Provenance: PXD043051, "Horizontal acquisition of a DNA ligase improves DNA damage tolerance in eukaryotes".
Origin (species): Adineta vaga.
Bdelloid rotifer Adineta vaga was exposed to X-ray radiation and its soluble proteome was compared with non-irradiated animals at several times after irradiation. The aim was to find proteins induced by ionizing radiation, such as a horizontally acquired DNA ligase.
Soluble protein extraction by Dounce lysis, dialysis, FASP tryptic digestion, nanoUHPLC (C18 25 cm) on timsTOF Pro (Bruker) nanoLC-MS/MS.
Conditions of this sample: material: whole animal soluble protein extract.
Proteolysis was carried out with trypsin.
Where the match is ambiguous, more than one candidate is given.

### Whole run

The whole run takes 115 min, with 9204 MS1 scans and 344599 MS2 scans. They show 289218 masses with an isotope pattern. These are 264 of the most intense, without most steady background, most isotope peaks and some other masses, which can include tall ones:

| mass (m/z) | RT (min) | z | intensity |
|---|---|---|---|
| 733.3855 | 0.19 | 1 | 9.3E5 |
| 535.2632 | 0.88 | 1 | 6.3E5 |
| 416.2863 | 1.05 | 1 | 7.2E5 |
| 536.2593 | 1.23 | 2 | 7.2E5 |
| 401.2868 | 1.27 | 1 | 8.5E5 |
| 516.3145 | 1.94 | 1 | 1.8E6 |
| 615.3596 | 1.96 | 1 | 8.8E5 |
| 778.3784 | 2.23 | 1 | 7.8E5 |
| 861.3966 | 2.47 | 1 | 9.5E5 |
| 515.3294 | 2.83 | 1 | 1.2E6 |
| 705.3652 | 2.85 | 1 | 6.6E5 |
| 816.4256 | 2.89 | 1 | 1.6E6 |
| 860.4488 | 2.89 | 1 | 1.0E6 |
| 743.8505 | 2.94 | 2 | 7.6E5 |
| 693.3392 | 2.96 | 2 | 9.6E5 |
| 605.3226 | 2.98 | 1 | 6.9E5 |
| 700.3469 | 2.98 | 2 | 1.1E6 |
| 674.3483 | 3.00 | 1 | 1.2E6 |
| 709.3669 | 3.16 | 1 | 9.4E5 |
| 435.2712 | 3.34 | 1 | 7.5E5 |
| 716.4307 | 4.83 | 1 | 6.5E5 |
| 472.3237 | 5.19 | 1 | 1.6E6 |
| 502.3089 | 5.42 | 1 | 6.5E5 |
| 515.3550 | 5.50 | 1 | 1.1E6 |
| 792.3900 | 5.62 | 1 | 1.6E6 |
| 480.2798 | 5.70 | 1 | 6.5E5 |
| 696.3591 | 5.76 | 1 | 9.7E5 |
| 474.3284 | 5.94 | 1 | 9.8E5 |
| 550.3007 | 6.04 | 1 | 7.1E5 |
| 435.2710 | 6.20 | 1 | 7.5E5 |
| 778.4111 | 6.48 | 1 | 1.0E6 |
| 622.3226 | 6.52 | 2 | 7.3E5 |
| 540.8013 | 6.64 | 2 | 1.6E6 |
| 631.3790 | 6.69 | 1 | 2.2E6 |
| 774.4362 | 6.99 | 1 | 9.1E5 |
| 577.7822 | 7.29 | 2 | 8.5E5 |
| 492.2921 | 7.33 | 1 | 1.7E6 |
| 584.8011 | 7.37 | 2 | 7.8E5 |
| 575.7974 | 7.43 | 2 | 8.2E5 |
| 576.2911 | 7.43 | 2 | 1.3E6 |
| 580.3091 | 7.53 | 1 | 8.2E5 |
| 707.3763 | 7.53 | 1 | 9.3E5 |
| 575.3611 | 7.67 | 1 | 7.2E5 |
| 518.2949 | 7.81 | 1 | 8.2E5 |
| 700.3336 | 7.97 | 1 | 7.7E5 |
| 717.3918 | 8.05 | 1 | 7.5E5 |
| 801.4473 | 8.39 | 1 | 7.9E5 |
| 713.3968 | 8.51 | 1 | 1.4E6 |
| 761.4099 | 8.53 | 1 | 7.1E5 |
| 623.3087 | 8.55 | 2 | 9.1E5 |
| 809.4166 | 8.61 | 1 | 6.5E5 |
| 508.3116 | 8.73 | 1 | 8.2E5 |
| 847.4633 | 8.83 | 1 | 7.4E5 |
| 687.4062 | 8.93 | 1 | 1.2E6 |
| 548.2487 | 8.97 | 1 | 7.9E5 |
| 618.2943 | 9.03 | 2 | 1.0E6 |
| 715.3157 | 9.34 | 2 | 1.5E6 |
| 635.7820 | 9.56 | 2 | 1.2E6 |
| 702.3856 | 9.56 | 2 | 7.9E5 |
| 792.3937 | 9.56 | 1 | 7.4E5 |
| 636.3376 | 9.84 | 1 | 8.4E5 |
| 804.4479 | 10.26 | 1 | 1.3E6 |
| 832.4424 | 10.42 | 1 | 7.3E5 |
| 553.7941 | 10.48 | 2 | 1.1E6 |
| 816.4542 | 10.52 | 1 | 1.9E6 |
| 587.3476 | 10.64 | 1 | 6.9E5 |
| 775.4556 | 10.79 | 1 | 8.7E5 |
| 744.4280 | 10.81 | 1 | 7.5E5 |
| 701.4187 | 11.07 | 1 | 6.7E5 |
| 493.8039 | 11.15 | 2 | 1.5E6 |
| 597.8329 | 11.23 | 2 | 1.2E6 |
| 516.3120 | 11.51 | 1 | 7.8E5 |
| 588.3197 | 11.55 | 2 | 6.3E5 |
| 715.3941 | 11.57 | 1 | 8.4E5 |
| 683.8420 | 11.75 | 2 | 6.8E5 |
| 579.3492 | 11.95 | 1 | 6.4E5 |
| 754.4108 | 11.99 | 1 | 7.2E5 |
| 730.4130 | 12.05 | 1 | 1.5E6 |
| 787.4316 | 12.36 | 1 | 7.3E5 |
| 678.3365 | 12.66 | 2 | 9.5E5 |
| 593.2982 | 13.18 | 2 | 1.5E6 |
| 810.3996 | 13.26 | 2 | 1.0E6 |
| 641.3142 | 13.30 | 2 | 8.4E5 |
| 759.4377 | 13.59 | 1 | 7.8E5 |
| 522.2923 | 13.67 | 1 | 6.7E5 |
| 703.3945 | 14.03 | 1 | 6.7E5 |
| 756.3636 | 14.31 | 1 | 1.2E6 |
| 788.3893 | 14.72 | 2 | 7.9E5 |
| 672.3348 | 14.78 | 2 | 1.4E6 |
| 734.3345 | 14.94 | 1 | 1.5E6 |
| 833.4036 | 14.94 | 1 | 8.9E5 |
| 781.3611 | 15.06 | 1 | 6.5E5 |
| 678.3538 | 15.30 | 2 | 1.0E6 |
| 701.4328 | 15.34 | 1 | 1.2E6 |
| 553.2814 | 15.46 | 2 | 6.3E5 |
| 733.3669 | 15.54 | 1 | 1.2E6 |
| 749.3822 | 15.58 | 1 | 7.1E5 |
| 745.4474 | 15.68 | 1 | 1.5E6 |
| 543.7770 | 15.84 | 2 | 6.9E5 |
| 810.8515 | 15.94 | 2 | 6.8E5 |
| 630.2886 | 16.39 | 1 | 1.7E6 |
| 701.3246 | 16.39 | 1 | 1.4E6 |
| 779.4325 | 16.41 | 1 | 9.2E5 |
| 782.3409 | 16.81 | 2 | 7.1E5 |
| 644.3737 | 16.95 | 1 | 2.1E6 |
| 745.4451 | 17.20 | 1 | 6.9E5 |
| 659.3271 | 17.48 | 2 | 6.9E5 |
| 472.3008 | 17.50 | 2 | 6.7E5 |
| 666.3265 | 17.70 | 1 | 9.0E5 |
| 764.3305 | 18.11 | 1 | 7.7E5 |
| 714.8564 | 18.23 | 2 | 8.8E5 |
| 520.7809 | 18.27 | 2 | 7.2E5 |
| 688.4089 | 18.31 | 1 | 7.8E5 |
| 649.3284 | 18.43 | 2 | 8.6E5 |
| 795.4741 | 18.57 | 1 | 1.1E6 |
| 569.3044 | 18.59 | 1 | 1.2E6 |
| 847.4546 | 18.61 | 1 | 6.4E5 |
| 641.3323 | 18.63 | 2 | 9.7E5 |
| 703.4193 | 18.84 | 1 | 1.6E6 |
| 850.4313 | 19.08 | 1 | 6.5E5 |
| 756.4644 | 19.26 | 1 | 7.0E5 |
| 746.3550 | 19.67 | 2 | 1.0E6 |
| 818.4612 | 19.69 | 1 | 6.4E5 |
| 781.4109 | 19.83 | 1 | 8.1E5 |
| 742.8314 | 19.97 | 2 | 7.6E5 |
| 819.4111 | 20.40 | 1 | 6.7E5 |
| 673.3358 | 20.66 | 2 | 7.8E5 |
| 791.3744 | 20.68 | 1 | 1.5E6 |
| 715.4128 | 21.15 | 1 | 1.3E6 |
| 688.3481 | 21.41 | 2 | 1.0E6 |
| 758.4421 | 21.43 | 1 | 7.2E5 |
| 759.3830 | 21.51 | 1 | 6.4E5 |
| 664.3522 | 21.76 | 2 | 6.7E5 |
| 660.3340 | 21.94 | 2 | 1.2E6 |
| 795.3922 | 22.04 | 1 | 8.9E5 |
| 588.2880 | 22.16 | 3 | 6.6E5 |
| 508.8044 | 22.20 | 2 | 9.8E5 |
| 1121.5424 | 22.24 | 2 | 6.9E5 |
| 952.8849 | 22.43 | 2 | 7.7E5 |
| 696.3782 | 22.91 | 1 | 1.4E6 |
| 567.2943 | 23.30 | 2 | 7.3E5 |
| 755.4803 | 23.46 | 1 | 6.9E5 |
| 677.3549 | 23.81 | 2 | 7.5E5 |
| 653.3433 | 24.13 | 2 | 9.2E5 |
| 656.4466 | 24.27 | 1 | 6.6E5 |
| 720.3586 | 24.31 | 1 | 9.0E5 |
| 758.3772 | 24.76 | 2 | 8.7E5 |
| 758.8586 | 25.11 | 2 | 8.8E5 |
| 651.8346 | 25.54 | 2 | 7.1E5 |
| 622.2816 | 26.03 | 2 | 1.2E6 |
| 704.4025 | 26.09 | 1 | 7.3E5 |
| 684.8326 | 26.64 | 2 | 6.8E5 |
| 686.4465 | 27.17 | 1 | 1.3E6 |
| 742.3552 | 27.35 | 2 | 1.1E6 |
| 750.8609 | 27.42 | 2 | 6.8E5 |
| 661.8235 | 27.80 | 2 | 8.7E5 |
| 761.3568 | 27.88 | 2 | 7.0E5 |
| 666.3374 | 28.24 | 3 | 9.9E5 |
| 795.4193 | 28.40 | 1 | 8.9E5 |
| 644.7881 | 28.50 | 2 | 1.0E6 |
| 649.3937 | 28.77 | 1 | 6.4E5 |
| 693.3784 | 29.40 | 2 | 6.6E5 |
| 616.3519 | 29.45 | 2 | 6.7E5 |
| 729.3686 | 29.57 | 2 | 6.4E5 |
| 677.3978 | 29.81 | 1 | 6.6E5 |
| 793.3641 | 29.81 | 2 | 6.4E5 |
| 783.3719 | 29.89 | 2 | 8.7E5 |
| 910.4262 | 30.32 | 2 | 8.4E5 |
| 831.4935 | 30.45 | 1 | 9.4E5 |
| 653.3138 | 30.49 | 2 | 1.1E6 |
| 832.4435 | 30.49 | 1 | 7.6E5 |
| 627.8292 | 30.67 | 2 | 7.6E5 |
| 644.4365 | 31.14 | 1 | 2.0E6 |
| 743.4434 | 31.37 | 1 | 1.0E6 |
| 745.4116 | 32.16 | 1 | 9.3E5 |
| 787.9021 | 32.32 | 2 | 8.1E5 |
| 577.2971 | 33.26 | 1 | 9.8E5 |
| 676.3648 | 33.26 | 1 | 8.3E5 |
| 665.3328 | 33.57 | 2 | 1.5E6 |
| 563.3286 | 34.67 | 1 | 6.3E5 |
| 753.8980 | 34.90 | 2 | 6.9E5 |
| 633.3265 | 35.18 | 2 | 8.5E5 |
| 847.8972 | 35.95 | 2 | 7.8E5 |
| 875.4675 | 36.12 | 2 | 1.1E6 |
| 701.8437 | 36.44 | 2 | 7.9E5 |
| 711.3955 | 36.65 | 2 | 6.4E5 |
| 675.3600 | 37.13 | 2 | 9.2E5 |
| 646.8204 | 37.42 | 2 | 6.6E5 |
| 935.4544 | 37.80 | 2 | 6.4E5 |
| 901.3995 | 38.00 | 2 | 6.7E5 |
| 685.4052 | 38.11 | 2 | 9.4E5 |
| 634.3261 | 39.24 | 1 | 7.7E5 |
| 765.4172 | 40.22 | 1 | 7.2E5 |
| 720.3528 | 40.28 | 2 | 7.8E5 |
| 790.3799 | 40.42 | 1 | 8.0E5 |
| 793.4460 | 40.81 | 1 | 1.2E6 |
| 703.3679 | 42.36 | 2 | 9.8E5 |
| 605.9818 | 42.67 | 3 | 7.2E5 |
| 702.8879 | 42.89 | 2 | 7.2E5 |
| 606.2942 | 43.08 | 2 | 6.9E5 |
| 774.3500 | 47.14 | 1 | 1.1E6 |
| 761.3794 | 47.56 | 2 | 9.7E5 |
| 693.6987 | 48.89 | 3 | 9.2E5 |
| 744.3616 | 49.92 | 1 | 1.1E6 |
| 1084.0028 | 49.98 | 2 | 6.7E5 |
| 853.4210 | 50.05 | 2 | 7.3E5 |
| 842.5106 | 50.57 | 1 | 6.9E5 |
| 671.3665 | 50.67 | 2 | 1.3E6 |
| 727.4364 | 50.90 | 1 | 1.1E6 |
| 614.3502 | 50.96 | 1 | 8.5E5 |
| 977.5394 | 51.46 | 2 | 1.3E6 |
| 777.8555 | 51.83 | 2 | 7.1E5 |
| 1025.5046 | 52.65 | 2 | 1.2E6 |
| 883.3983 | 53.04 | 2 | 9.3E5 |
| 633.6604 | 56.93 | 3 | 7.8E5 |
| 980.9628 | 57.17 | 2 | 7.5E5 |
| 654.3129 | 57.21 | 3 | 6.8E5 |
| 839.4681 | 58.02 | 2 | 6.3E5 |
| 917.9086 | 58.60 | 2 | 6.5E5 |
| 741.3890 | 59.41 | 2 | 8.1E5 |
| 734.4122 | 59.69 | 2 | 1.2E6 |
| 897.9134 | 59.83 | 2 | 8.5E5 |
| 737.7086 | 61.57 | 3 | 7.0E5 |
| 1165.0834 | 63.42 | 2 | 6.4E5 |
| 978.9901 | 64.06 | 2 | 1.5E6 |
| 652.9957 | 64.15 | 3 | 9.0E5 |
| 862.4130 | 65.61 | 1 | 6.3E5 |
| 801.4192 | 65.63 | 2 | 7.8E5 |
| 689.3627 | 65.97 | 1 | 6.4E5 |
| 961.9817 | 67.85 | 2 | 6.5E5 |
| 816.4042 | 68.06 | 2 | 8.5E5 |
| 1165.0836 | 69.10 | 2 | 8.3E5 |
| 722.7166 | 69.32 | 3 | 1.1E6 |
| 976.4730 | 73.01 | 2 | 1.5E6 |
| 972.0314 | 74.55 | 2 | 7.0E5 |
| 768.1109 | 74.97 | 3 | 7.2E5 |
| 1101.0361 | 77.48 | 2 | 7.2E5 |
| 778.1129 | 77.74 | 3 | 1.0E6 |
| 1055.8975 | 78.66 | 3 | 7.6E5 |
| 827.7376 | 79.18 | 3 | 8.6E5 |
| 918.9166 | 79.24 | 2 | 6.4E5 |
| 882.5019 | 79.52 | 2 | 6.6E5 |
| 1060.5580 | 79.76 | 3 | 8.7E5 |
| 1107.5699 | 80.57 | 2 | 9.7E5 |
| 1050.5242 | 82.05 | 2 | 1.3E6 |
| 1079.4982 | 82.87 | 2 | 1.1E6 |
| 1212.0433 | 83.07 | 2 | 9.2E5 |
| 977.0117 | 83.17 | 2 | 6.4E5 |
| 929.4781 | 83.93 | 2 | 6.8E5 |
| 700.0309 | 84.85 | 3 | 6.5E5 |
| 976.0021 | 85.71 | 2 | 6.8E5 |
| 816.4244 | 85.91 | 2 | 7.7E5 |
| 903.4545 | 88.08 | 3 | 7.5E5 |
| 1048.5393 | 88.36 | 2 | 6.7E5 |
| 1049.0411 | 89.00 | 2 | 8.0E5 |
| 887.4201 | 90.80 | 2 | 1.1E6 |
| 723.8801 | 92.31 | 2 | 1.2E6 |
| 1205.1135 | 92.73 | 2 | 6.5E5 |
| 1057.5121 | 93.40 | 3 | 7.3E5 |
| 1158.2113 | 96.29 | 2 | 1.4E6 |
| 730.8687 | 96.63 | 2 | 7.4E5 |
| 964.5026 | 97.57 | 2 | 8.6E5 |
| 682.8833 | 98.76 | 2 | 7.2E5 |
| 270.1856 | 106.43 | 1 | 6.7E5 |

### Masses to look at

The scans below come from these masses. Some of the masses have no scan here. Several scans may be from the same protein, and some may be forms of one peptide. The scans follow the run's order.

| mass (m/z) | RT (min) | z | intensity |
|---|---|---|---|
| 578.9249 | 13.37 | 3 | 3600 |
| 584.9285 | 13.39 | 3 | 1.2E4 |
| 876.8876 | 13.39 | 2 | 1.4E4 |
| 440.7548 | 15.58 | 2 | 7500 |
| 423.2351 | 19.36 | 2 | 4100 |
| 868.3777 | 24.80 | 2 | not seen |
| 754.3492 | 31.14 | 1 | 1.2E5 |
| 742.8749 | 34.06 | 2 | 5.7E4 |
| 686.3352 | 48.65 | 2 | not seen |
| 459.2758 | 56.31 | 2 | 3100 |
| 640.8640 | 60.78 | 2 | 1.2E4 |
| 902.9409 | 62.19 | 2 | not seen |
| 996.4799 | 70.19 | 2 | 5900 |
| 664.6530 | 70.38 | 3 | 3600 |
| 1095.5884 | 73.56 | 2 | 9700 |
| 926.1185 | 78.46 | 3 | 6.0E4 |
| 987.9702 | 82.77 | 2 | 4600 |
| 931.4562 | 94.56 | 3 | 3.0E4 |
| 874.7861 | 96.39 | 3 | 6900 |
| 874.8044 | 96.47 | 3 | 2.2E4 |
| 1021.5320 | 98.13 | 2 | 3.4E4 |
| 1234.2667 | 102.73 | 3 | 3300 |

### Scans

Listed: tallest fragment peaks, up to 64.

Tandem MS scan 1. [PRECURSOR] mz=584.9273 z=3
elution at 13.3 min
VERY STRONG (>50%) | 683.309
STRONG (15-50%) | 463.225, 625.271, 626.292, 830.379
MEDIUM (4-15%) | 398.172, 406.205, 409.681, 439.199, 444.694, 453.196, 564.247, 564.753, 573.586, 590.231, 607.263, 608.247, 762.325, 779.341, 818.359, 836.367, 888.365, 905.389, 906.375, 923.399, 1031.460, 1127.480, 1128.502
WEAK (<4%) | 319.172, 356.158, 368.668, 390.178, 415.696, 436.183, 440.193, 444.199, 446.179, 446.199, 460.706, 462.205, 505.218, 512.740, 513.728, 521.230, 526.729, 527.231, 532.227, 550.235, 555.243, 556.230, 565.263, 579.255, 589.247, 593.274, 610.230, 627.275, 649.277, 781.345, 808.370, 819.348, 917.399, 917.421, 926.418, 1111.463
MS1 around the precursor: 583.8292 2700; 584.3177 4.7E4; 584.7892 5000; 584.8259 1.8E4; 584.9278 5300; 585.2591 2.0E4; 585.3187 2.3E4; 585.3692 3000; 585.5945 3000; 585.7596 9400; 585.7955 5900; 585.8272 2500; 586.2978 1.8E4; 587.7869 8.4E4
Marked peaks:
463.225  y5
626.292  y6 +Y
683.309  y7 +G
830.379  y8 +F
415.696  y8²⁺
917.421  y9 +S
1031.460  y11 +GG
1128.502  y12 +P
564.753  y12²⁺
593.274  y13²⁺ +G
625.271  b6
779.341  b8 +PG
390.178  b8²⁺
836.367  b9 +G
923.399  b10 +S
462.205  b10²⁺
1127.480  b12 +FG
564.247  b12²⁺
446.199  y5-NH3
1111.463  y12-NH3
550.235  b5-H2O
607.263  b6-H2O
608.247  b6-NH3
762.325  b8-NH3
818.359  b9-H2O
819.348  b9-NH3
409.681  b9-H2O²⁺
905.389  b10-H2O
906.375  b10-NH3
453.196  b10-H2O²⁺
526.729  b11-H2O²⁺
527.231  b11-NH3²⁺
555.243  b12-H2O²⁺
808.370  a9
579.255  precursor-NH3³⁺
440.193  internal QHSS
Possible peptides:
1. QQHSSGPGGSFGYSSGGR (very high, 99%)
Protein: COP9 signalosome complex subunit 6 (QVE165_LOCUS12265, A0A814DE66, Adineta steineri)

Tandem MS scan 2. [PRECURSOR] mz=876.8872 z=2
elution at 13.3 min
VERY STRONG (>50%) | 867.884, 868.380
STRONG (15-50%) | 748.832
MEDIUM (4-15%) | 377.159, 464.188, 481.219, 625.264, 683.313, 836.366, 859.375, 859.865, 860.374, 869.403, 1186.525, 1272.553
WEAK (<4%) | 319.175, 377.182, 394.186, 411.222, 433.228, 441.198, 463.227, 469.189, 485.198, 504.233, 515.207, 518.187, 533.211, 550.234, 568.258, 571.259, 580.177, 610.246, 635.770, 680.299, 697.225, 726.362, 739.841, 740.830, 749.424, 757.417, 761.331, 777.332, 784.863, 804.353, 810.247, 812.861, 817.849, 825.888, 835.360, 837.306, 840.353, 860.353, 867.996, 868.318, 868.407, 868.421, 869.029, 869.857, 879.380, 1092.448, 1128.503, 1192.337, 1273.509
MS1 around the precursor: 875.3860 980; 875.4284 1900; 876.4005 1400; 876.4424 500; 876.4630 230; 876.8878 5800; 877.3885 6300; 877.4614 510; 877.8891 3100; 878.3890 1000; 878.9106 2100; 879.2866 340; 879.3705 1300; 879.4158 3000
Same neutral mass as scan 1, at another charge and at about the same time. Recurring here: scan 1's b6, b9, y5, y7 and y12.
Marked peaks:
463.227  y5
683.313  y7 +GY
1128.503  y12
1272.553  y14 +SG
680.299  y15²⁺ +S
748.832  y16²⁺ +H
812.861  y17²⁺ +Q
394.186  b3 +QQH
481.219  b4 +S
568.258  b5 +S
625.264  b6 +G
836.366  b9 +PGG
761.331  b16²⁺
804.353  y17-NH3²⁺
377.159  b3-NH3
464.188  b4-NH3
550.234  b5-H2O
1273.509  b13-NH3
867.884  precursor-H2O²⁺
868.380  precursor-NH3²⁺
Possible peptides:
1. QQHSSGPGGSFGYSSGGR (very high, 99%)
Protein: COP9 signalosome complex subunit 6 (QVE165_LOCUS12265, A0A814DE66, Adineta steineri)

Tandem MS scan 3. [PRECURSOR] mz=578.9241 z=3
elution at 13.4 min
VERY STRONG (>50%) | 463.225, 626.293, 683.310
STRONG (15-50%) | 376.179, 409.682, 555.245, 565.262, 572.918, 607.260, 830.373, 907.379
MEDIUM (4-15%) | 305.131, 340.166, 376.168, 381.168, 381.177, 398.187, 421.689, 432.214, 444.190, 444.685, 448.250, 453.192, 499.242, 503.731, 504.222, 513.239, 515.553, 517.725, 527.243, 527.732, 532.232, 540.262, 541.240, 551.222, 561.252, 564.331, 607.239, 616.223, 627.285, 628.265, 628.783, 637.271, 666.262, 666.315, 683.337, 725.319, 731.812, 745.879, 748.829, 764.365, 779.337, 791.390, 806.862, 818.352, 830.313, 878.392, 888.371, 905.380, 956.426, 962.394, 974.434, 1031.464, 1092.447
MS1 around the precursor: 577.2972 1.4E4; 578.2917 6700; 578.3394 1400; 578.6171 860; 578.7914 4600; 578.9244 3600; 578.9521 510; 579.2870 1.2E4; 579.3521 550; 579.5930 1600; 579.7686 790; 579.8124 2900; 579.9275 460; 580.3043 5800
Marked peaks:
463.225  y5
626.293  y6 +Y
683.310  y7 +G
830.373  y8 +F
974.434  y10 +GS
1031.464  y11 +G
607.260  b6
381.168  b8²⁺ +PG
818.352  b9 +G
409.682  b9²⁺
905.380  b10 +S
453.192  b10²⁺
555.245  b12²⁺ +FG
305.131  y6-NH3²⁺
956.426  y10-H2O
376.168  b3-H2O
532.232  b5-H2O
888.371  b10-NH3
444.190  b10-H2O²⁺
444.685  b10-NH3²⁺
517.725  b11-H2O²⁺
1092.447  b12-NH3
628.265  b13-NH3²⁺
572.918  precursor-H2O³⁺
Possible peptides:
1. QQHS[-18.0106]SGPGGSFGYSSGGR (very low, 15%)
2. QQHSS[-18.0106]GPGGSFGYSSGGR (very low, 15%)
Too few site-determining ions to place the modification firmly.
Protein: COP9 signalosome complex subunit 6 (QVE165_LOCUS12265, A0A814DE66, Adineta steineri), if the peptide is right

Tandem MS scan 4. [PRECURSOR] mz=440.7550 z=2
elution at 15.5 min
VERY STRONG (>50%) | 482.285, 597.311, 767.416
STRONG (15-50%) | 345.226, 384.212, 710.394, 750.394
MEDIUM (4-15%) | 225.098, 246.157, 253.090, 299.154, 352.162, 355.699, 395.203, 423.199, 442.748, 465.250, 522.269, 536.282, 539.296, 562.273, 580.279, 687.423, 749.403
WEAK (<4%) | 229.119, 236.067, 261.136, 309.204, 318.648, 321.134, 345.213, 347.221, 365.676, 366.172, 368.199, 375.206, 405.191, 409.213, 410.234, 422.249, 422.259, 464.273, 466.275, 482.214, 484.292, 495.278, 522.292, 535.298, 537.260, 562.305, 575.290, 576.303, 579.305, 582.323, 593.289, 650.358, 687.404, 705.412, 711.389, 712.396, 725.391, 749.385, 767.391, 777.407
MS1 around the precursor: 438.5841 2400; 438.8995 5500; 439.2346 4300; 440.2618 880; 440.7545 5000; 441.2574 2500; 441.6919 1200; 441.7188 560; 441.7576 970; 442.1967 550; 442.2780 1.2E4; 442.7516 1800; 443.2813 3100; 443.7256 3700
Marked peaks:
246.157  y2 +AR
345.226  y3 +V
482.285  y4 +H
597.311  y5 +D
710.394  y6 +I
355.699  y6²⁺
767.416  y7 +G
384.212  y7²⁺
536.282  b5
464.273  y4-H2O
579.305  y5-H2O
580.279  y5-NH3
749.403  y7-H2O
750.394  y7-NH3
375.206  y7-H2O²⁺
229.119  internal ID
352.162  internal DHV
423.199  internal GIDH
465.250  internal IDHV
Possible peptides:
1. IGIDHVAR (very high, 99%)
Protein: COP9 signalosome complex subunit 6 (QVE165_LOCUS12265, A0A814DE66, Adineta steineri)

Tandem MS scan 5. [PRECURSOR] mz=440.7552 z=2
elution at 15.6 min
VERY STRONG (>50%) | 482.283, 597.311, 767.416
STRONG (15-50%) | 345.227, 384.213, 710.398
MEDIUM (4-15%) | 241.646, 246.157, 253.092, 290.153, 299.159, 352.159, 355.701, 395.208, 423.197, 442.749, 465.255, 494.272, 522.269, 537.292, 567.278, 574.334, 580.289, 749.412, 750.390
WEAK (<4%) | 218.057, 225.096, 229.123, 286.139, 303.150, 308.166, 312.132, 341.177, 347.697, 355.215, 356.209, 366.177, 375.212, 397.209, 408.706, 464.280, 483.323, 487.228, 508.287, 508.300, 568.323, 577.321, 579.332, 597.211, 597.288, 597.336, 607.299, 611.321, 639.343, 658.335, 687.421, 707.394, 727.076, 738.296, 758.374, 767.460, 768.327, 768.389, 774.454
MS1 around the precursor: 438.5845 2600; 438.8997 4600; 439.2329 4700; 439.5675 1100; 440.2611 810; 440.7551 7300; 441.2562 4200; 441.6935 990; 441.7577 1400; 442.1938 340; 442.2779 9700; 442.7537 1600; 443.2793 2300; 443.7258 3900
The same precursor as scan 4 and at about the same time. The peaks in common include scan 4's y2, y3, y4, y5, y6, y6²⁺, y7 and y7²⁺.
Marked peaks:
246.157  y2 +AR
345.227  y3 +V
482.283  y4 +H
241.646  y4²⁺
597.311  y5 +D
299.159  y5²⁺
710.398  y6 +I
355.701  y6²⁺
767.416  y7 +G
384.213  y7²⁺
465.255  y4-NH3
580.289  y5-NH3
290.153  y5-H2O²⁺
749.412  y7-H2O
750.390  y7-NH3
375.212  y7-H2O²⁺
253.092  internal DH
286.139  internal GID
366.177  internal IDH
423.197  internal GIDH
Possible peptides:
1. IGIDHVAR (very high, 99%)
Protein: COP9 signalosome complex subunit 6 (QVE165_LOCUS12265, A0A814DE66, Adineta steineri)

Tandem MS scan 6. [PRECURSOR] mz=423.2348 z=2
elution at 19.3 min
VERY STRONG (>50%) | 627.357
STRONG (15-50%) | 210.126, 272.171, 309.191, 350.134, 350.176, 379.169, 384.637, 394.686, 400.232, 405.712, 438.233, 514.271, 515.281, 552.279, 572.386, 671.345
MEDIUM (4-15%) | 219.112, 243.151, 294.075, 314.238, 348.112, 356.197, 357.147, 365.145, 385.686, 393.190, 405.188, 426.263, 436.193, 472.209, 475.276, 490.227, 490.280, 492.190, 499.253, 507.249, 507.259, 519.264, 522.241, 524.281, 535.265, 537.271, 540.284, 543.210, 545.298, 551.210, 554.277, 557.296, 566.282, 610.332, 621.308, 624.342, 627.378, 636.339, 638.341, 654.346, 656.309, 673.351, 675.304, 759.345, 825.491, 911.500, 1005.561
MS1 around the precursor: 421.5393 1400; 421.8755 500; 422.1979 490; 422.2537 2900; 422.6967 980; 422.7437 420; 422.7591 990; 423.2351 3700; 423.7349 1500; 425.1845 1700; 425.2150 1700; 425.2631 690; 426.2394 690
Marked peaks: none
Possible peptides: unassigned

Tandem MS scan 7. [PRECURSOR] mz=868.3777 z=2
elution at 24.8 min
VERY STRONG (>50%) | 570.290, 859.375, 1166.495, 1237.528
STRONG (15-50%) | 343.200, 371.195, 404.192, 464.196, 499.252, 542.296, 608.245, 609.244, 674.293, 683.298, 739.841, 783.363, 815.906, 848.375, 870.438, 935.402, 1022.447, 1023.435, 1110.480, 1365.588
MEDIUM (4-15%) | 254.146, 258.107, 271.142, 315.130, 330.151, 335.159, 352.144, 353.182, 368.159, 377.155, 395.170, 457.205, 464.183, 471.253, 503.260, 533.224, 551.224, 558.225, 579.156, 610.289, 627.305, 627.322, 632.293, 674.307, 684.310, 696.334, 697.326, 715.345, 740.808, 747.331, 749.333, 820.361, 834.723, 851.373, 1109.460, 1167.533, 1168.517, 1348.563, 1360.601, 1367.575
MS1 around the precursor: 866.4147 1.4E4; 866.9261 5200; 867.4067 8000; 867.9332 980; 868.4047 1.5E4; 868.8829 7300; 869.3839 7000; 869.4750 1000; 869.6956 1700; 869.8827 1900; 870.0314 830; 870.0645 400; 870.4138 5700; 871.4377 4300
Compared with scan 1, this peptide measures about 17.02 Da lighter. Recurring here: scan 1's y7. Shifted by that mass: that scan's b6 to 608.245, b12 to 1110.480.
Marked peaks:
683.298  y7
377.155  b3 +[-17.0265]-QQH
464.183  b4 +S
551.224  b5 +S
608.245  b6 +G
1110.480  b12
1167.533  y13-H2O
1168.517  y13-NH3
859.375  precursor-H2O²⁺
Possible peptides:
1. [-17.0265]-QQHSSGPGGSFGYSSGGR (high, 90%)
Protein: COP9 signalosome complex subunit 6 (QVE165_LOCUS12265, A0A814DE66, Adineta steineri)

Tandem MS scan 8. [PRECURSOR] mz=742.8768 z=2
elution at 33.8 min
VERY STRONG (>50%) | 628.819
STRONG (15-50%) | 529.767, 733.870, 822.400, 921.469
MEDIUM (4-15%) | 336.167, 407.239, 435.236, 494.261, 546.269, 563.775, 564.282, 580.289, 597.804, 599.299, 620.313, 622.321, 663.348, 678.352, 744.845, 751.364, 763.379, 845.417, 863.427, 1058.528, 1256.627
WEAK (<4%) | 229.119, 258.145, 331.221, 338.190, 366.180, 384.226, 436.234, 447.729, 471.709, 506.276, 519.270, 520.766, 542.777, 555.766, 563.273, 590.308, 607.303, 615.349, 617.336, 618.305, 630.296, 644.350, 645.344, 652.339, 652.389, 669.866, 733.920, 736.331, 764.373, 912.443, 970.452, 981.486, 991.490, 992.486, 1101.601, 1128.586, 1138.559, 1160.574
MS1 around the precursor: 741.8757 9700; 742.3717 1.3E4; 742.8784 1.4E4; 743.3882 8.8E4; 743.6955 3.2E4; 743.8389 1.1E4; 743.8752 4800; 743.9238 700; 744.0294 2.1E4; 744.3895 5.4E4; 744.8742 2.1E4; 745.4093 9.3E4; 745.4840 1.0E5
Marked peaks:
494.261  y4
622.321  y5 +Q
751.364  y6 +E
822.400  y7 +A
921.469  y8 +V
1058.528  y9 +H
529.767  y9²⁺
580.289  y10²⁺ +T
1256.627  y11 +P
628.819  y11²⁺
678.352  y12²⁺ +V
229.119  b2 +EV
564.282  b5 +PTH
663.348  b6 +V
863.427  b8 +AE
991.490  b9 +Q
1138.559  b10 +F
258.145  y2-H2O
520.766  y9-H2O²⁺
546.269  b5-H2O
845.417  b8-H2O
733.870  precursor-H2O²⁺
336.167  internal PTH
435.236  internal VPTH
506.276  internal PTHVA
992.486  b9 isotope
Possible peptides:
1. EVPTHVAEQFAEK (very high, 99%)
Protein: Ras-related protein Rab-30 (OKA104_LOCUS6903, A0A818NL47, Adineta steineri)

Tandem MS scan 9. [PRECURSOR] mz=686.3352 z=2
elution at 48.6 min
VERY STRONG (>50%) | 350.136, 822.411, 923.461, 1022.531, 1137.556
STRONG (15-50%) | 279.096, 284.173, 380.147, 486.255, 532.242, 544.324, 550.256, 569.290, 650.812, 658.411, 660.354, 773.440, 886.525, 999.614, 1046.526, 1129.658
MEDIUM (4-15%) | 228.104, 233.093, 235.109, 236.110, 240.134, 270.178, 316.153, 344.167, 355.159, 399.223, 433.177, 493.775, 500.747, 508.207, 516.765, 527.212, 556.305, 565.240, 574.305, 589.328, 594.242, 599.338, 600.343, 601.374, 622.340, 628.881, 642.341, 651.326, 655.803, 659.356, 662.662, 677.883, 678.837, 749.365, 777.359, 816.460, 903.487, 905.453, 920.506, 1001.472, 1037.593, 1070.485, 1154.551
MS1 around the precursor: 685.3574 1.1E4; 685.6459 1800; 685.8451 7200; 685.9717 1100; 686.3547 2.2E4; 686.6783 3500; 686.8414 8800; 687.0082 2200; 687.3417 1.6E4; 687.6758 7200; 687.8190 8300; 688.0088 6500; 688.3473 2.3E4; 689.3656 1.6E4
Marked peaks:
284.173  y2 +HK
544.324  y4 +FI
659.356  y5 +D
822.411  y6 +Y
923.461  y7 +T
1022.531  y8 +V
1137.556  y9 +D
569.290  y9²⁺
650.812  y10²⁺ +Y
235.109  b2 +AY
350.136  b3 +D
550.256  b5 +VT
905.453  y7-H2O
532.242  b5-H2O
1070.485  b9-H2O
279.096  internal YD
316.153  internal DVT
380.147  internal TYD
527.212  internal TYDF
Possible peptides:
1. AYDVTYDFIHK (very high, 99%)
Protein: Uncharacterized protein (EDS130_LOCUS34013, A0A815IDQ8, Adineta ricciae)

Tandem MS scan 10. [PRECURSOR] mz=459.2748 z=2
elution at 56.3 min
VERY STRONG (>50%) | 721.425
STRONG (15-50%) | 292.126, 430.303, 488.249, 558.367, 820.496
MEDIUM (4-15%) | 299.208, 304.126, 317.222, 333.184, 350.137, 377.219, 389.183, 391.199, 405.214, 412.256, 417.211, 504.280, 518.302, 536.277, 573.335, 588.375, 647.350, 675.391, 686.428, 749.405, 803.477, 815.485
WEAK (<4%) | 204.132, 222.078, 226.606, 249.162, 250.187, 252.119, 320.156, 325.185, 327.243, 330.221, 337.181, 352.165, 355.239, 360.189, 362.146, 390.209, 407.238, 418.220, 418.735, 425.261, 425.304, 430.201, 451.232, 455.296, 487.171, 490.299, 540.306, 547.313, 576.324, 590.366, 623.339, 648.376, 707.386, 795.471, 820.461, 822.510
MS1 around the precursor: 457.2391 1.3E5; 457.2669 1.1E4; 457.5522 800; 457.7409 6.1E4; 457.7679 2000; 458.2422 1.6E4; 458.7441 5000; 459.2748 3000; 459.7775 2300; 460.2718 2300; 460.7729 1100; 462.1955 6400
Marked peaks:
204.132  y2 +GK
317.222  y3 +L
430.303  y4 +L
558.367  y6 +GA
721.425  y7 +Y
820.496  y8 +V
360.189  b3 +PVY
417.211  b4 +G
488.249  b5 +A
299.208  y3-H2O
803.477  y8-NH3
391.199  internal VYGA
405.214  internal YGAL
Possible peptides:
1. PVYGALLGK (very high, 99%)
Protein: COP9 signalosome complex subunit 6 (QVE165_LOCUS12265, A0A814DE66, Adineta steineri)

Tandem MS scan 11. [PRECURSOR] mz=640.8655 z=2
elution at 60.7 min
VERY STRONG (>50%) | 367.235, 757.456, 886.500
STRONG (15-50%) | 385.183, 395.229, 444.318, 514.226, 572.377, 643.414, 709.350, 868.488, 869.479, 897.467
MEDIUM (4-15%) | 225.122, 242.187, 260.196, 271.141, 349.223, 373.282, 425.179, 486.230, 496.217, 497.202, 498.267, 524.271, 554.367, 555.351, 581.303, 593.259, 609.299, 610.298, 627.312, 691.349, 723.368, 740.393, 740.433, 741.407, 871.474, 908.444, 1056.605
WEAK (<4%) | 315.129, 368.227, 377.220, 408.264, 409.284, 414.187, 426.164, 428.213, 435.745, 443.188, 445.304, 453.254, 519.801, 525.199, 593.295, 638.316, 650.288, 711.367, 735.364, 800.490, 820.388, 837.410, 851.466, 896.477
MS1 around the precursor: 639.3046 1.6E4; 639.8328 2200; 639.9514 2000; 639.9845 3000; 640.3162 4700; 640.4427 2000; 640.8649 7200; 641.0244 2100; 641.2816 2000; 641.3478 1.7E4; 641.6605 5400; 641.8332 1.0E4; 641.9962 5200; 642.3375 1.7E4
Marked peaks: none
Possible peptides: not identified

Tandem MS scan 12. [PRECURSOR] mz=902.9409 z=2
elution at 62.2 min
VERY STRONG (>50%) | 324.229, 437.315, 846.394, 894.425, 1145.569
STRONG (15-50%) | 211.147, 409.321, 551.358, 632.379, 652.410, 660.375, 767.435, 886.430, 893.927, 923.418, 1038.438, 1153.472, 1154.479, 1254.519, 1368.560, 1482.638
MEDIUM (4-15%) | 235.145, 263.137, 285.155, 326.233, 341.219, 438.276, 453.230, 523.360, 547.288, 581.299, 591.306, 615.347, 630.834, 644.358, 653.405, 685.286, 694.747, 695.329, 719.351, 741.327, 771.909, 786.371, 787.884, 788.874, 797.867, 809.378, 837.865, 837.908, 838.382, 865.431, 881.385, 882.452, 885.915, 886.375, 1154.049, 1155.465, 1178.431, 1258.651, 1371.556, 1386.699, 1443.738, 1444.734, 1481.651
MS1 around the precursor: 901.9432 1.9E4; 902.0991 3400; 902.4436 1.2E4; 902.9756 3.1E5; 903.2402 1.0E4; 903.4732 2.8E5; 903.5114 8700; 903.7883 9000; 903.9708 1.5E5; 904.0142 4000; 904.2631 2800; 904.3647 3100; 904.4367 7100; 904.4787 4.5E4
Marked peaks:
453.230  y3 +MFR
695.329  y5 +NQ
809.378  y6 +N
923.418  y7 +N
1038.438  y8 +D
1153.472  y9 +D
1254.519  y10 +T
1368.560  y11 +N
1481.651  y12 +I
741.327  y12²⁺
797.867  y13²⁺ +I
846.394  y14²⁺ +P
211.147  b2 +LP
324.229  b3 +I
437.315  b4 +I
551.358  b5 +N
652.410  b6 +T
767.435  b7 +D
882.452  b8 +D
788.874  y13-H2O²⁺
837.865  y14-NH3²⁺
865.431  b8-NH3
409.321  a4
523.360  a5
893.927  precursor-H2O²⁺
894.425  precursor-NH3²⁺
341.219  internal IIN
1154.479  y9 isotope
Possible peptides:
1. LPIINTDDNNNQMFR (very high, 99%)
Protein: COP9 signalosome complex subunit 6 (QVE165_LOCUS12265, A0A814DE66, Adineta steineri)

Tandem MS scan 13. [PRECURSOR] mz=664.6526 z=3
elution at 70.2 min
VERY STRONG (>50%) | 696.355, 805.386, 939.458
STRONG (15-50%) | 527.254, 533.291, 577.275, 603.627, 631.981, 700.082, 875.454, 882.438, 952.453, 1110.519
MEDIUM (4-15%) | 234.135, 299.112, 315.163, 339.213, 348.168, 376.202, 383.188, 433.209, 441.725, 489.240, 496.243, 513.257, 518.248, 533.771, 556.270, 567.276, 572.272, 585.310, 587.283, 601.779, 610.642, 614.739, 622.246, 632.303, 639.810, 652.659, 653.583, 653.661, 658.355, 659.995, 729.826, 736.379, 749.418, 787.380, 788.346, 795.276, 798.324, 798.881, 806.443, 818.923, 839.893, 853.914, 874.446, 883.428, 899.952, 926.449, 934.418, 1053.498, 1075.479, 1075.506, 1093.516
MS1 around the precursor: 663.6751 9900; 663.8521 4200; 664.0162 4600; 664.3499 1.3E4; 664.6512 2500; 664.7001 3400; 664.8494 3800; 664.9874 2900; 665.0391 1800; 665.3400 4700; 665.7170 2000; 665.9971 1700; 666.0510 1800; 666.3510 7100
Marked peaks:
533.291  y5
696.355  y6 +Y
882.438  y7 +W
441.725  y7²⁺
939.458  y8 +G
577.275  b5
805.386  b7 +LD
952.453  b8 +F
1053.498  b9 +T
527.254  b9²⁺
1110.519  b10 +G
315.163  y3-H2O
433.209  y7-NH3²⁺
348.168  b3-NH3
787.380  b7-H2O
788.346  b7-NH3
518.248  b9-H2O²⁺
639.810  b11-H2O²⁺
Possible peptides:
1. QVHPDLDFTGWYTVEGK (high, 90%)
Protein: a variant or close relative of COP9 signalosome complex subunit 6 (QVE165_LOCUS12265, A0A814DE66, Adineta steineri)

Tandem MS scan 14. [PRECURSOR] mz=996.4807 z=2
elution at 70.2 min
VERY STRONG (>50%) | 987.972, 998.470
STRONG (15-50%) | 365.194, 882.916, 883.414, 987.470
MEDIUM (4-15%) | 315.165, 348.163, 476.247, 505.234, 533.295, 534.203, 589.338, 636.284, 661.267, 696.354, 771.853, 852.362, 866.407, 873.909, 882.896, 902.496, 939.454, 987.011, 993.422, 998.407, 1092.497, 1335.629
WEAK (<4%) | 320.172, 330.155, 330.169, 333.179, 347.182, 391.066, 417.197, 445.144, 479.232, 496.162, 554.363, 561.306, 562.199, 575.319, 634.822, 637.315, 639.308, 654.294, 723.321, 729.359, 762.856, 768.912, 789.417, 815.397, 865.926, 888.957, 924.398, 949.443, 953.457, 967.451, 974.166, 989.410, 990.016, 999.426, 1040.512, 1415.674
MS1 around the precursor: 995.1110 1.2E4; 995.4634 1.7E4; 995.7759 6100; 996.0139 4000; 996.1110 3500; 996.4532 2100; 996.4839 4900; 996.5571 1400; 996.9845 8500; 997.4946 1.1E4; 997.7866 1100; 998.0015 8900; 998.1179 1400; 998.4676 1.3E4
Same neutral mass as scan 13, at another charge and at about the same time. The peaks in common include that scan's y5, y6 and y8.
Marked peaks:
333.179  y3 +EGK
533.295  y5 +TV
696.354  y6 +Y
939.454  y8 +GW
1040.512  y9 +T
1415.674  y12 +LDF
882.916  y15²⁺ +HPD
365.194  b3 +QVH
315.165  y3-H2O
873.909  y15-H2O²⁺
347.182  b3-H2O
348.163  b3-NH3
1092.497  b10-H2O
771.853  b13-H2O²⁺
987.470  precursor-H2O²⁺
987.972  precursor-NH3²⁺
330.169  internal TVE
883.414  y15²⁺ isotope
Possible peptides:
1. QVHPDLDFTGWYTVEGK (very high, 99%)
Protein: a variant or close relative of COP9 signalosome complex subunit 6 (QVE165_LOCUS12265, A0A814DE66, Adineta steineri)

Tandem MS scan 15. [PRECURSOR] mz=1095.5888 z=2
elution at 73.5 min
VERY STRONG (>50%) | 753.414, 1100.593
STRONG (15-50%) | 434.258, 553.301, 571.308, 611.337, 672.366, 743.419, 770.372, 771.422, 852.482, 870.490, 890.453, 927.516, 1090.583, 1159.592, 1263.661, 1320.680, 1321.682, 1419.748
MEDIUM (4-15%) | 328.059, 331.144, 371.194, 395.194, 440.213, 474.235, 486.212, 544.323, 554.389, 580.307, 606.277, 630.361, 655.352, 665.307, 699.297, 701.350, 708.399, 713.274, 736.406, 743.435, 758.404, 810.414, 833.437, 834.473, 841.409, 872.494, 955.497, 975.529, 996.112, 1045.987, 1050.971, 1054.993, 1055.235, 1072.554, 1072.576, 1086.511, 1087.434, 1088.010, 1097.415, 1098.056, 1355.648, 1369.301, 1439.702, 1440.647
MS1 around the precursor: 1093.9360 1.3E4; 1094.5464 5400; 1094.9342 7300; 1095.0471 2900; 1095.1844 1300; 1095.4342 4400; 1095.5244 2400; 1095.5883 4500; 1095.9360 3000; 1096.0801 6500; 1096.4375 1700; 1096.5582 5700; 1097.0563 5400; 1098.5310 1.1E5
Marked peaks:
434.258  y4
833.437  y8
890.453  y9 +G
1100.593  y11 +PI
1263.661  y12 +Y
1320.680  y13 +G
1419.748  y14 +V
371.194  b3 +LQE
571.308  b5 +SI
672.366  b6 +T
771.422  b7 +V
870.490  b8 +V
927.516  b9 +G
1090.583  b10 +Y
758.404  y7-H2O
440.213  b4-H2O
553.301  b5-H2O
753.414  b7-H2O
852.482  b8-H2O
1072.576  b10-H2O
743.435  a7
1321.682  y13 isotope
Possible peptides:
1. LQESITVVGYPIGGDNLSVTK (very high, 99%)
Protein: Protease Do-like PDZ domain-containing protein (EDS130_LOCUS31229, A0A815EJ23, Adineta ricciae)

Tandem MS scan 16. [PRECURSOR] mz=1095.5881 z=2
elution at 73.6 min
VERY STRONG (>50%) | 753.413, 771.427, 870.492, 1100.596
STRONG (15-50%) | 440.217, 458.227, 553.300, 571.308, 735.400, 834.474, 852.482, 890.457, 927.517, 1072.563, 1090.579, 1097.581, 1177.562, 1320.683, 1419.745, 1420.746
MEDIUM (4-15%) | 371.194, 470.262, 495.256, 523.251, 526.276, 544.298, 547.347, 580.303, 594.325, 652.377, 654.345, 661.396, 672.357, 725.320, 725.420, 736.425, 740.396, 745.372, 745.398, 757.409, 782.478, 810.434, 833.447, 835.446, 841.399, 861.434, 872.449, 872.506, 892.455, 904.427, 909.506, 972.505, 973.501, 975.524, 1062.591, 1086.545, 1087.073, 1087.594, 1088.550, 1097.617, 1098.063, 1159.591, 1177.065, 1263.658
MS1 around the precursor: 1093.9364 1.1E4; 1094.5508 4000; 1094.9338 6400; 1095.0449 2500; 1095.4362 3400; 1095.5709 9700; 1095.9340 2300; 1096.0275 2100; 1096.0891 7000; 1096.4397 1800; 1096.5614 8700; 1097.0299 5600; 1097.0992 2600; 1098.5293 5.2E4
Same precursor as scan 15 and at about the same time. Shared peaks include scan 15's b9, b10, y8, y9, y11, y12, y13 and y14.
Marked peaks:
547.347  y5
661.396  y6 +N
833.447  y8 +GD
890.457  y9 +G
1100.596  y11 +PI
1263.658  y12 +Y
1320.683  y13 +G
1419.745  y14 +V
810.434  y16²⁺ +TV
371.194  b3 +LQE
458.227  b4 +S
571.308  b5 +I
672.357  b6 +T
771.427  b7 +V
870.492  b8 +V
927.517  b9 +G
1090.579  b10 +Y
872.449  y9-H2O
440.217  b4-H2O
553.300  b5-H2O
654.345  b6-H2O
753.413  b7-H2O
852.482  b8-H2O
909.506  b9-H2O
1072.563  b10-H2O
1062.591  a10
1087.073  precursor-NH3²⁺
1420.746  y14 isotope
Possible peptides:
1. LQESITVVGYPIGGDNLSVTK (very high, 99%)
Protein: Protease Do-like PDZ domain-containing protein (EDS130_LOCUS31229, A0A815EJ23, Adineta ricciae)

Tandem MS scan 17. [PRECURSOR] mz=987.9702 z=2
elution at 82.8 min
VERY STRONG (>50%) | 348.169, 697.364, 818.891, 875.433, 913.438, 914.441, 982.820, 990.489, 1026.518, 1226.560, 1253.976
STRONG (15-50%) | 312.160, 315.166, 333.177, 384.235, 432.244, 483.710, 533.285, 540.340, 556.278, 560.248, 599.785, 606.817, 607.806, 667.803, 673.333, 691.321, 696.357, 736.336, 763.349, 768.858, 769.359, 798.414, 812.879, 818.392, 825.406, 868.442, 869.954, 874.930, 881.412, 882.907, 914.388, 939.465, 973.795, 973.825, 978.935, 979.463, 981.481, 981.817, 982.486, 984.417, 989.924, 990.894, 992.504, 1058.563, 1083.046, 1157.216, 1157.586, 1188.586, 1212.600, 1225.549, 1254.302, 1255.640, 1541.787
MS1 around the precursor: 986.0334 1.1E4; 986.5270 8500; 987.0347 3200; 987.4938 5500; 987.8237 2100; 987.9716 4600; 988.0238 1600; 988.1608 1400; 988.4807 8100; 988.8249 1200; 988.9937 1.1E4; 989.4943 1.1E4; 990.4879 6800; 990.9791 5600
Against scan 13, the neutral mass is about 17.01 Da lighter. The peaks in common include scan 13's y5, y6 and y8.
Marked peaks:
333.177  y3 +EGK
432.244  y4 +V
533.285  y5 +T
696.357  y6 +Y
939.465  y8 +GW
882.907  y15²⁺
348.169  b3 +[-17.0265]-QVH
560.248  b5 +PD
673.333  b6 +L
315.166  y3-H2O
763.349  b13-H2O²⁺
812.879  b14-H2O²⁺
979.463  precursor-NH3²⁺
Possible peptides:
1. [-17.0265]-QVHPDLDFTGWYTVEGK (very high, 99%)
Protein: a variant or close relative of COP9 signalosome complex subunit 6 (QVE165_LOCUS12265, A0A814DE66, Adineta steineri)

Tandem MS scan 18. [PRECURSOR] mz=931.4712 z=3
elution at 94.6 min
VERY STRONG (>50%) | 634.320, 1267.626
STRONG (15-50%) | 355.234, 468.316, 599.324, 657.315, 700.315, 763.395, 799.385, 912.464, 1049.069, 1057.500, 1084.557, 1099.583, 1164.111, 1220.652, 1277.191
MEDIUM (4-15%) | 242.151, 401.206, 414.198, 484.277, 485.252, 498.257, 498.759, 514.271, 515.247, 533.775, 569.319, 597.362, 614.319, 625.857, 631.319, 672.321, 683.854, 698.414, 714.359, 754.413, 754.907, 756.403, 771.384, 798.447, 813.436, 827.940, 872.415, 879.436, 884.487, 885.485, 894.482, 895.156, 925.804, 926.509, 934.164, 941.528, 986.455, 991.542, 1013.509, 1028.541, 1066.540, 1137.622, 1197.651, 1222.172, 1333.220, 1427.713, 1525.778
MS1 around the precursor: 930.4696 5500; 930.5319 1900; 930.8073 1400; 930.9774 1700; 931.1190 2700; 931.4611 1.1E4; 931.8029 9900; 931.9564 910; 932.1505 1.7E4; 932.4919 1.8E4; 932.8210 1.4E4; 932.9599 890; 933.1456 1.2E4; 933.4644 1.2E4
Marked peaks:
485.252  y3 +YFR
756.403  y6 +GTI
986.455  y8 +DD
1057.500  y9 +A
1267.626  y11 +PI
634.320  y11²⁺
683.854  y12²⁺ +V
700.315  b6
799.385  b7 +V
912.464  b8 +I
1013.509  b9 +T
1084.557  b10 +A
1197.651  b11 +I
1525.778  b14 +DNV
1066.540  b10-H2O
672.321  a6
771.384  a7
925.804  precursor-NH3³⁺
401.206  internal TAID
414.198  internal AIDN
Possible peptides:
1. VLQEDDVITAIDNVPIADDGTIYFR (very high, 99%)
Protein: Protease Do-like PDZ domain-containing protein (EDS130_LOCUS31229, A0A815EJ23, Adineta ricciae)

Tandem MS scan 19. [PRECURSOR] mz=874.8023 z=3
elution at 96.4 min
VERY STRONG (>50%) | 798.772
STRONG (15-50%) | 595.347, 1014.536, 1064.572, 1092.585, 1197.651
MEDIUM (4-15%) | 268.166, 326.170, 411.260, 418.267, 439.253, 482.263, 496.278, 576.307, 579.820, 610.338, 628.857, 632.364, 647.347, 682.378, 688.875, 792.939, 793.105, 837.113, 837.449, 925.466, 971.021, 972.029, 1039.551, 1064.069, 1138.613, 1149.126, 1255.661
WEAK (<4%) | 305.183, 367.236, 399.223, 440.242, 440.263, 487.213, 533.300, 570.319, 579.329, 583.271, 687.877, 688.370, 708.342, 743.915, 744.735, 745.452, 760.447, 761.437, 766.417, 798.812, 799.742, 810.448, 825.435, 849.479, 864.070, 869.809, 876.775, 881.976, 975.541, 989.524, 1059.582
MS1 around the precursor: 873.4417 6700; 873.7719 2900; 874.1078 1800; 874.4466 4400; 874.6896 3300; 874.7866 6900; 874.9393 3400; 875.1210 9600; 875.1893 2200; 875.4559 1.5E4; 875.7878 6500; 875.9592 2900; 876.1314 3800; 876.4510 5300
Marked peaks: none
Possible peptides: no confident match

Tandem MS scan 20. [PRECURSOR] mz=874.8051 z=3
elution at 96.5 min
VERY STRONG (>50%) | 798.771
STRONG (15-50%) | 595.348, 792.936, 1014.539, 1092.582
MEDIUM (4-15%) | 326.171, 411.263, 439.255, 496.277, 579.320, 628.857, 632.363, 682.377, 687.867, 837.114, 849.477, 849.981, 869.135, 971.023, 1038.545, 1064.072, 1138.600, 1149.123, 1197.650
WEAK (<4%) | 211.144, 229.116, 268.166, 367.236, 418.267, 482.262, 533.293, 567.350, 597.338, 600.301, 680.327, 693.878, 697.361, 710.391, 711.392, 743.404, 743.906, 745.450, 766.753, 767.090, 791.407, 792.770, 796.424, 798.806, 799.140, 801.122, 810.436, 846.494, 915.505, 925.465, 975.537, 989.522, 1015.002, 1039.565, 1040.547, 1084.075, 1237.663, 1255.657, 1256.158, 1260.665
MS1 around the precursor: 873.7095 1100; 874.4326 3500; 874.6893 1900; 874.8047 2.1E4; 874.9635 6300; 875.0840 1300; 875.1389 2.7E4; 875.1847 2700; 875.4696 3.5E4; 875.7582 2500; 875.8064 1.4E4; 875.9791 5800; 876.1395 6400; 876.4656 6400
Marked peaks: none
Possible peptides: no reliable match

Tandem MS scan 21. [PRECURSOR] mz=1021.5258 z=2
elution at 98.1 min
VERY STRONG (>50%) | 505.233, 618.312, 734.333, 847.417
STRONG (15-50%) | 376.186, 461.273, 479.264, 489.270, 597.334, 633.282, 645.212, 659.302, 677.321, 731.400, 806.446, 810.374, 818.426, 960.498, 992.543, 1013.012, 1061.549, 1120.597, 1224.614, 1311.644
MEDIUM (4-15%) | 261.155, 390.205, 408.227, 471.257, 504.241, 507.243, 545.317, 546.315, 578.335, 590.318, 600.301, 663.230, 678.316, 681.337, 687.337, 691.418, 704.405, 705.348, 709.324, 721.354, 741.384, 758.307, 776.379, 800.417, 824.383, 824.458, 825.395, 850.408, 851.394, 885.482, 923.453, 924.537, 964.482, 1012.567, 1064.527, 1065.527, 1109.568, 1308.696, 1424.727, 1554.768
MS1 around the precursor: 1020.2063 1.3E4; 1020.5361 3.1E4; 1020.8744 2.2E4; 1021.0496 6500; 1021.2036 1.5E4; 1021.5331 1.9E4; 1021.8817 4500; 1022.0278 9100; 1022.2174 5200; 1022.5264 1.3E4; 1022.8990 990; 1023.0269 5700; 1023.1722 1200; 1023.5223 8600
Marked peaks:
504.241  y4
633.282  y5 +E
734.333  y6 +T
847.417  y7 +I
960.498  y8 +L
1061.549  y9 +T
1224.614  y10 +Y
1311.644  y11 +S
1424.727  y12 +I
376.186  b3 +IDF
489.270  b4 +I
618.312  b5 +E
731.400  b6 +I
818.426  b7 +S
1308.696  b11
471.257  b4-H2O
600.301  b5-H2O
800.417  b7-H2O
1064.527  b9-H2O
461.273  a4
590.318  a5
1013.012  precursor-NH3²⁺
390.205  internal FIE
Possible peptides:
1. IDFIEISYTLITEEAER (very high, 99%)
Protein: COP9 signalosome complex subunit 6 (QVE165_LOCUS12265, A0A814DE66, Adineta steineri)

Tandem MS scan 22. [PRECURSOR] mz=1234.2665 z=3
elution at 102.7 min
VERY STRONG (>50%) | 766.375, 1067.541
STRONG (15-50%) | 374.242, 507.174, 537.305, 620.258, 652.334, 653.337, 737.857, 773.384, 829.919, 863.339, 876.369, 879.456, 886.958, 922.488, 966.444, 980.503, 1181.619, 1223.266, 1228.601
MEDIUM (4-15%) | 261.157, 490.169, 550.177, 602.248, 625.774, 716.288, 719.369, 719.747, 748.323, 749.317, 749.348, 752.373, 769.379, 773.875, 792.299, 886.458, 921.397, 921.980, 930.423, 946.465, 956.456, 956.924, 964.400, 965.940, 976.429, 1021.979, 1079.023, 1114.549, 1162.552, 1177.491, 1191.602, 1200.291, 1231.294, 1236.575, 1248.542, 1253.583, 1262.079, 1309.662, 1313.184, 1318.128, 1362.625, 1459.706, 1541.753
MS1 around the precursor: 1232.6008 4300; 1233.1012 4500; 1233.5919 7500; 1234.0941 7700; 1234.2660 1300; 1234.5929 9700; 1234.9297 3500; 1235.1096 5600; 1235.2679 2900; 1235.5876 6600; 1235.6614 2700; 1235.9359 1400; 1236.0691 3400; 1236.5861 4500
Marked peaks:
261.157  y2 +NK
374.242  y3 +L
537.305  y4 +Y
652.334  y5 +D
766.375  y6 +N
879.456  y7 +L
980.503  y8 +T
1067.541  y9 +S
1309.662  y11 +EI
719.369  y12²⁺ +Q
1021.979  y17²⁺
507.174  b4
620.258  b5 +I
748.323  b6 +Q
876.369  b7 +Q
1177.491  b10 +SDV
1248.542  b11 +A
749.348  y6-NH3
921.397  y15-NH3²⁺
956.924  y16-NH3²⁺
602.248  b5-H2O
1228.601  precursor-NH3³⁺
550.177  internal C[+57.0215]C[+57.0215]TQ
Possible peptides:
1. EDFDIQQSDVALLALLAC[+57.0215]C[+57.0215]TQEISTLNDYLNK (very high, 98%)
Protein: COP9 signalosome complex subunit 6 (QVE165_LOCUS12265, A0A814DE66, Adineta steineri)

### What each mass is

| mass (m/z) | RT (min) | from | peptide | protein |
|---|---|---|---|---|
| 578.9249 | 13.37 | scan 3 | QQHS[-18.0106]SGPGGSFGYSSGGR (only a guess) | COP9 signalosome complex subunit 6 (A0A814DE66), if the peptide is right |
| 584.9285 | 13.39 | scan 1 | QQHSSGPGGSFGYSSGGR | COP9 signalosome complex subunit 6 (A0A814DE66) |
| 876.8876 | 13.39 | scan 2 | QQHSSGPGGSFGYSSGGR | COP9 signalosome complex subunit 6 (A0A814DE66) |
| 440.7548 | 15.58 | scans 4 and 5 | IGIDHVAR | COP9 signalosome complex subunit 6 (A0A814DE66) |
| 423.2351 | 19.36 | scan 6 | unassigned | - |
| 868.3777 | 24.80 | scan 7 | [-17.0265]-QQHSSGPGGSFGYSSGGR | COP9 signalosome complex subunit 6 (A0A814DE66) |
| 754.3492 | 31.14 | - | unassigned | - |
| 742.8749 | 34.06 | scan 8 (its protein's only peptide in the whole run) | EVPTHVAEQFAEK | Ras-related protein Rab-30 (A0A818NL47) (rests on one peptide) |
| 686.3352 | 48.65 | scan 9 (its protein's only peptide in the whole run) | AYDVTYDFIHK | Uncharacterized protein (A0A815IDQ8) (rests on one peptide) |
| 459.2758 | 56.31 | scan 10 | PVYGALLGK | COP9 signalosome complex subunit 6 (A0A814DE66) |
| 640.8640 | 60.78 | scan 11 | unassigned | - |
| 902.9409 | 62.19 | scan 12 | LPIINTDDNNNQMFR | COP9 signalosome complex subunit 6 (A0A814DE66) |
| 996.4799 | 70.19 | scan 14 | QVHPDLDFTGWYTVEGK | a variant or close relative of COP9 signalosome complex subunit 6 (A0A814DE66) |
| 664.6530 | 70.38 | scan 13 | QVHPDLDFTGWYTVEGK | a variant or close relative of COP9 signalosome complex subunit 6 (A0A814DE66) |
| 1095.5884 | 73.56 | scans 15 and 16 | LQESITVVGYPIGGDNLSVTK | Protease Do-like PDZ domain-containing protein (A0A815EJ23) |
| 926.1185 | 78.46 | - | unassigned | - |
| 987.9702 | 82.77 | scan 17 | [-17.0265]-QVHPDLDFTGWYTVEGK | a variant or close relative of COP9 signalosome complex subunit 6 (A0A814DE66) |
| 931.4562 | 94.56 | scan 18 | VLQEDDVITAIDNVPIADDGTIYFR | Protease Do-like PDZ domain-containing protein (A0A815EJ23) |
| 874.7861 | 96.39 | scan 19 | unassigned | - |
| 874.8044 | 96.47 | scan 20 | unassigned | - |
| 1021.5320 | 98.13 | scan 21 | IDFIEISYTLITEEAER | COP9 signalosome complex subunit 6 (A0A814DE66) |
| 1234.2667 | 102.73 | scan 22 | EDFDIQQSDVALLALLAC[+57.0215]C[+57.0215]TQEISTLNDYLNK | COP9 signalosome complex subunit 6 (A0A814DE66) |

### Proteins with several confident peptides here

- Scans 1, 2, 4, 5, 7, 10, 12, 13, 14, 17, 21 and 22: 7 peptides of COP9 signalosome complex subunit 6 (QVE165_LOCUS12265, A0A814DE66, Adineta steineri) or of its close relatives. Scan 3 may belong here too.
- Scans 15, 16 and 18: 2 peptides of Protease Do-like PDZ domain-containing protein (EDS130_LOCUS31229, A0A815EJ23, Adineta ricciae). These scans cover residues 174-194 and 317-341 of its 538 residues.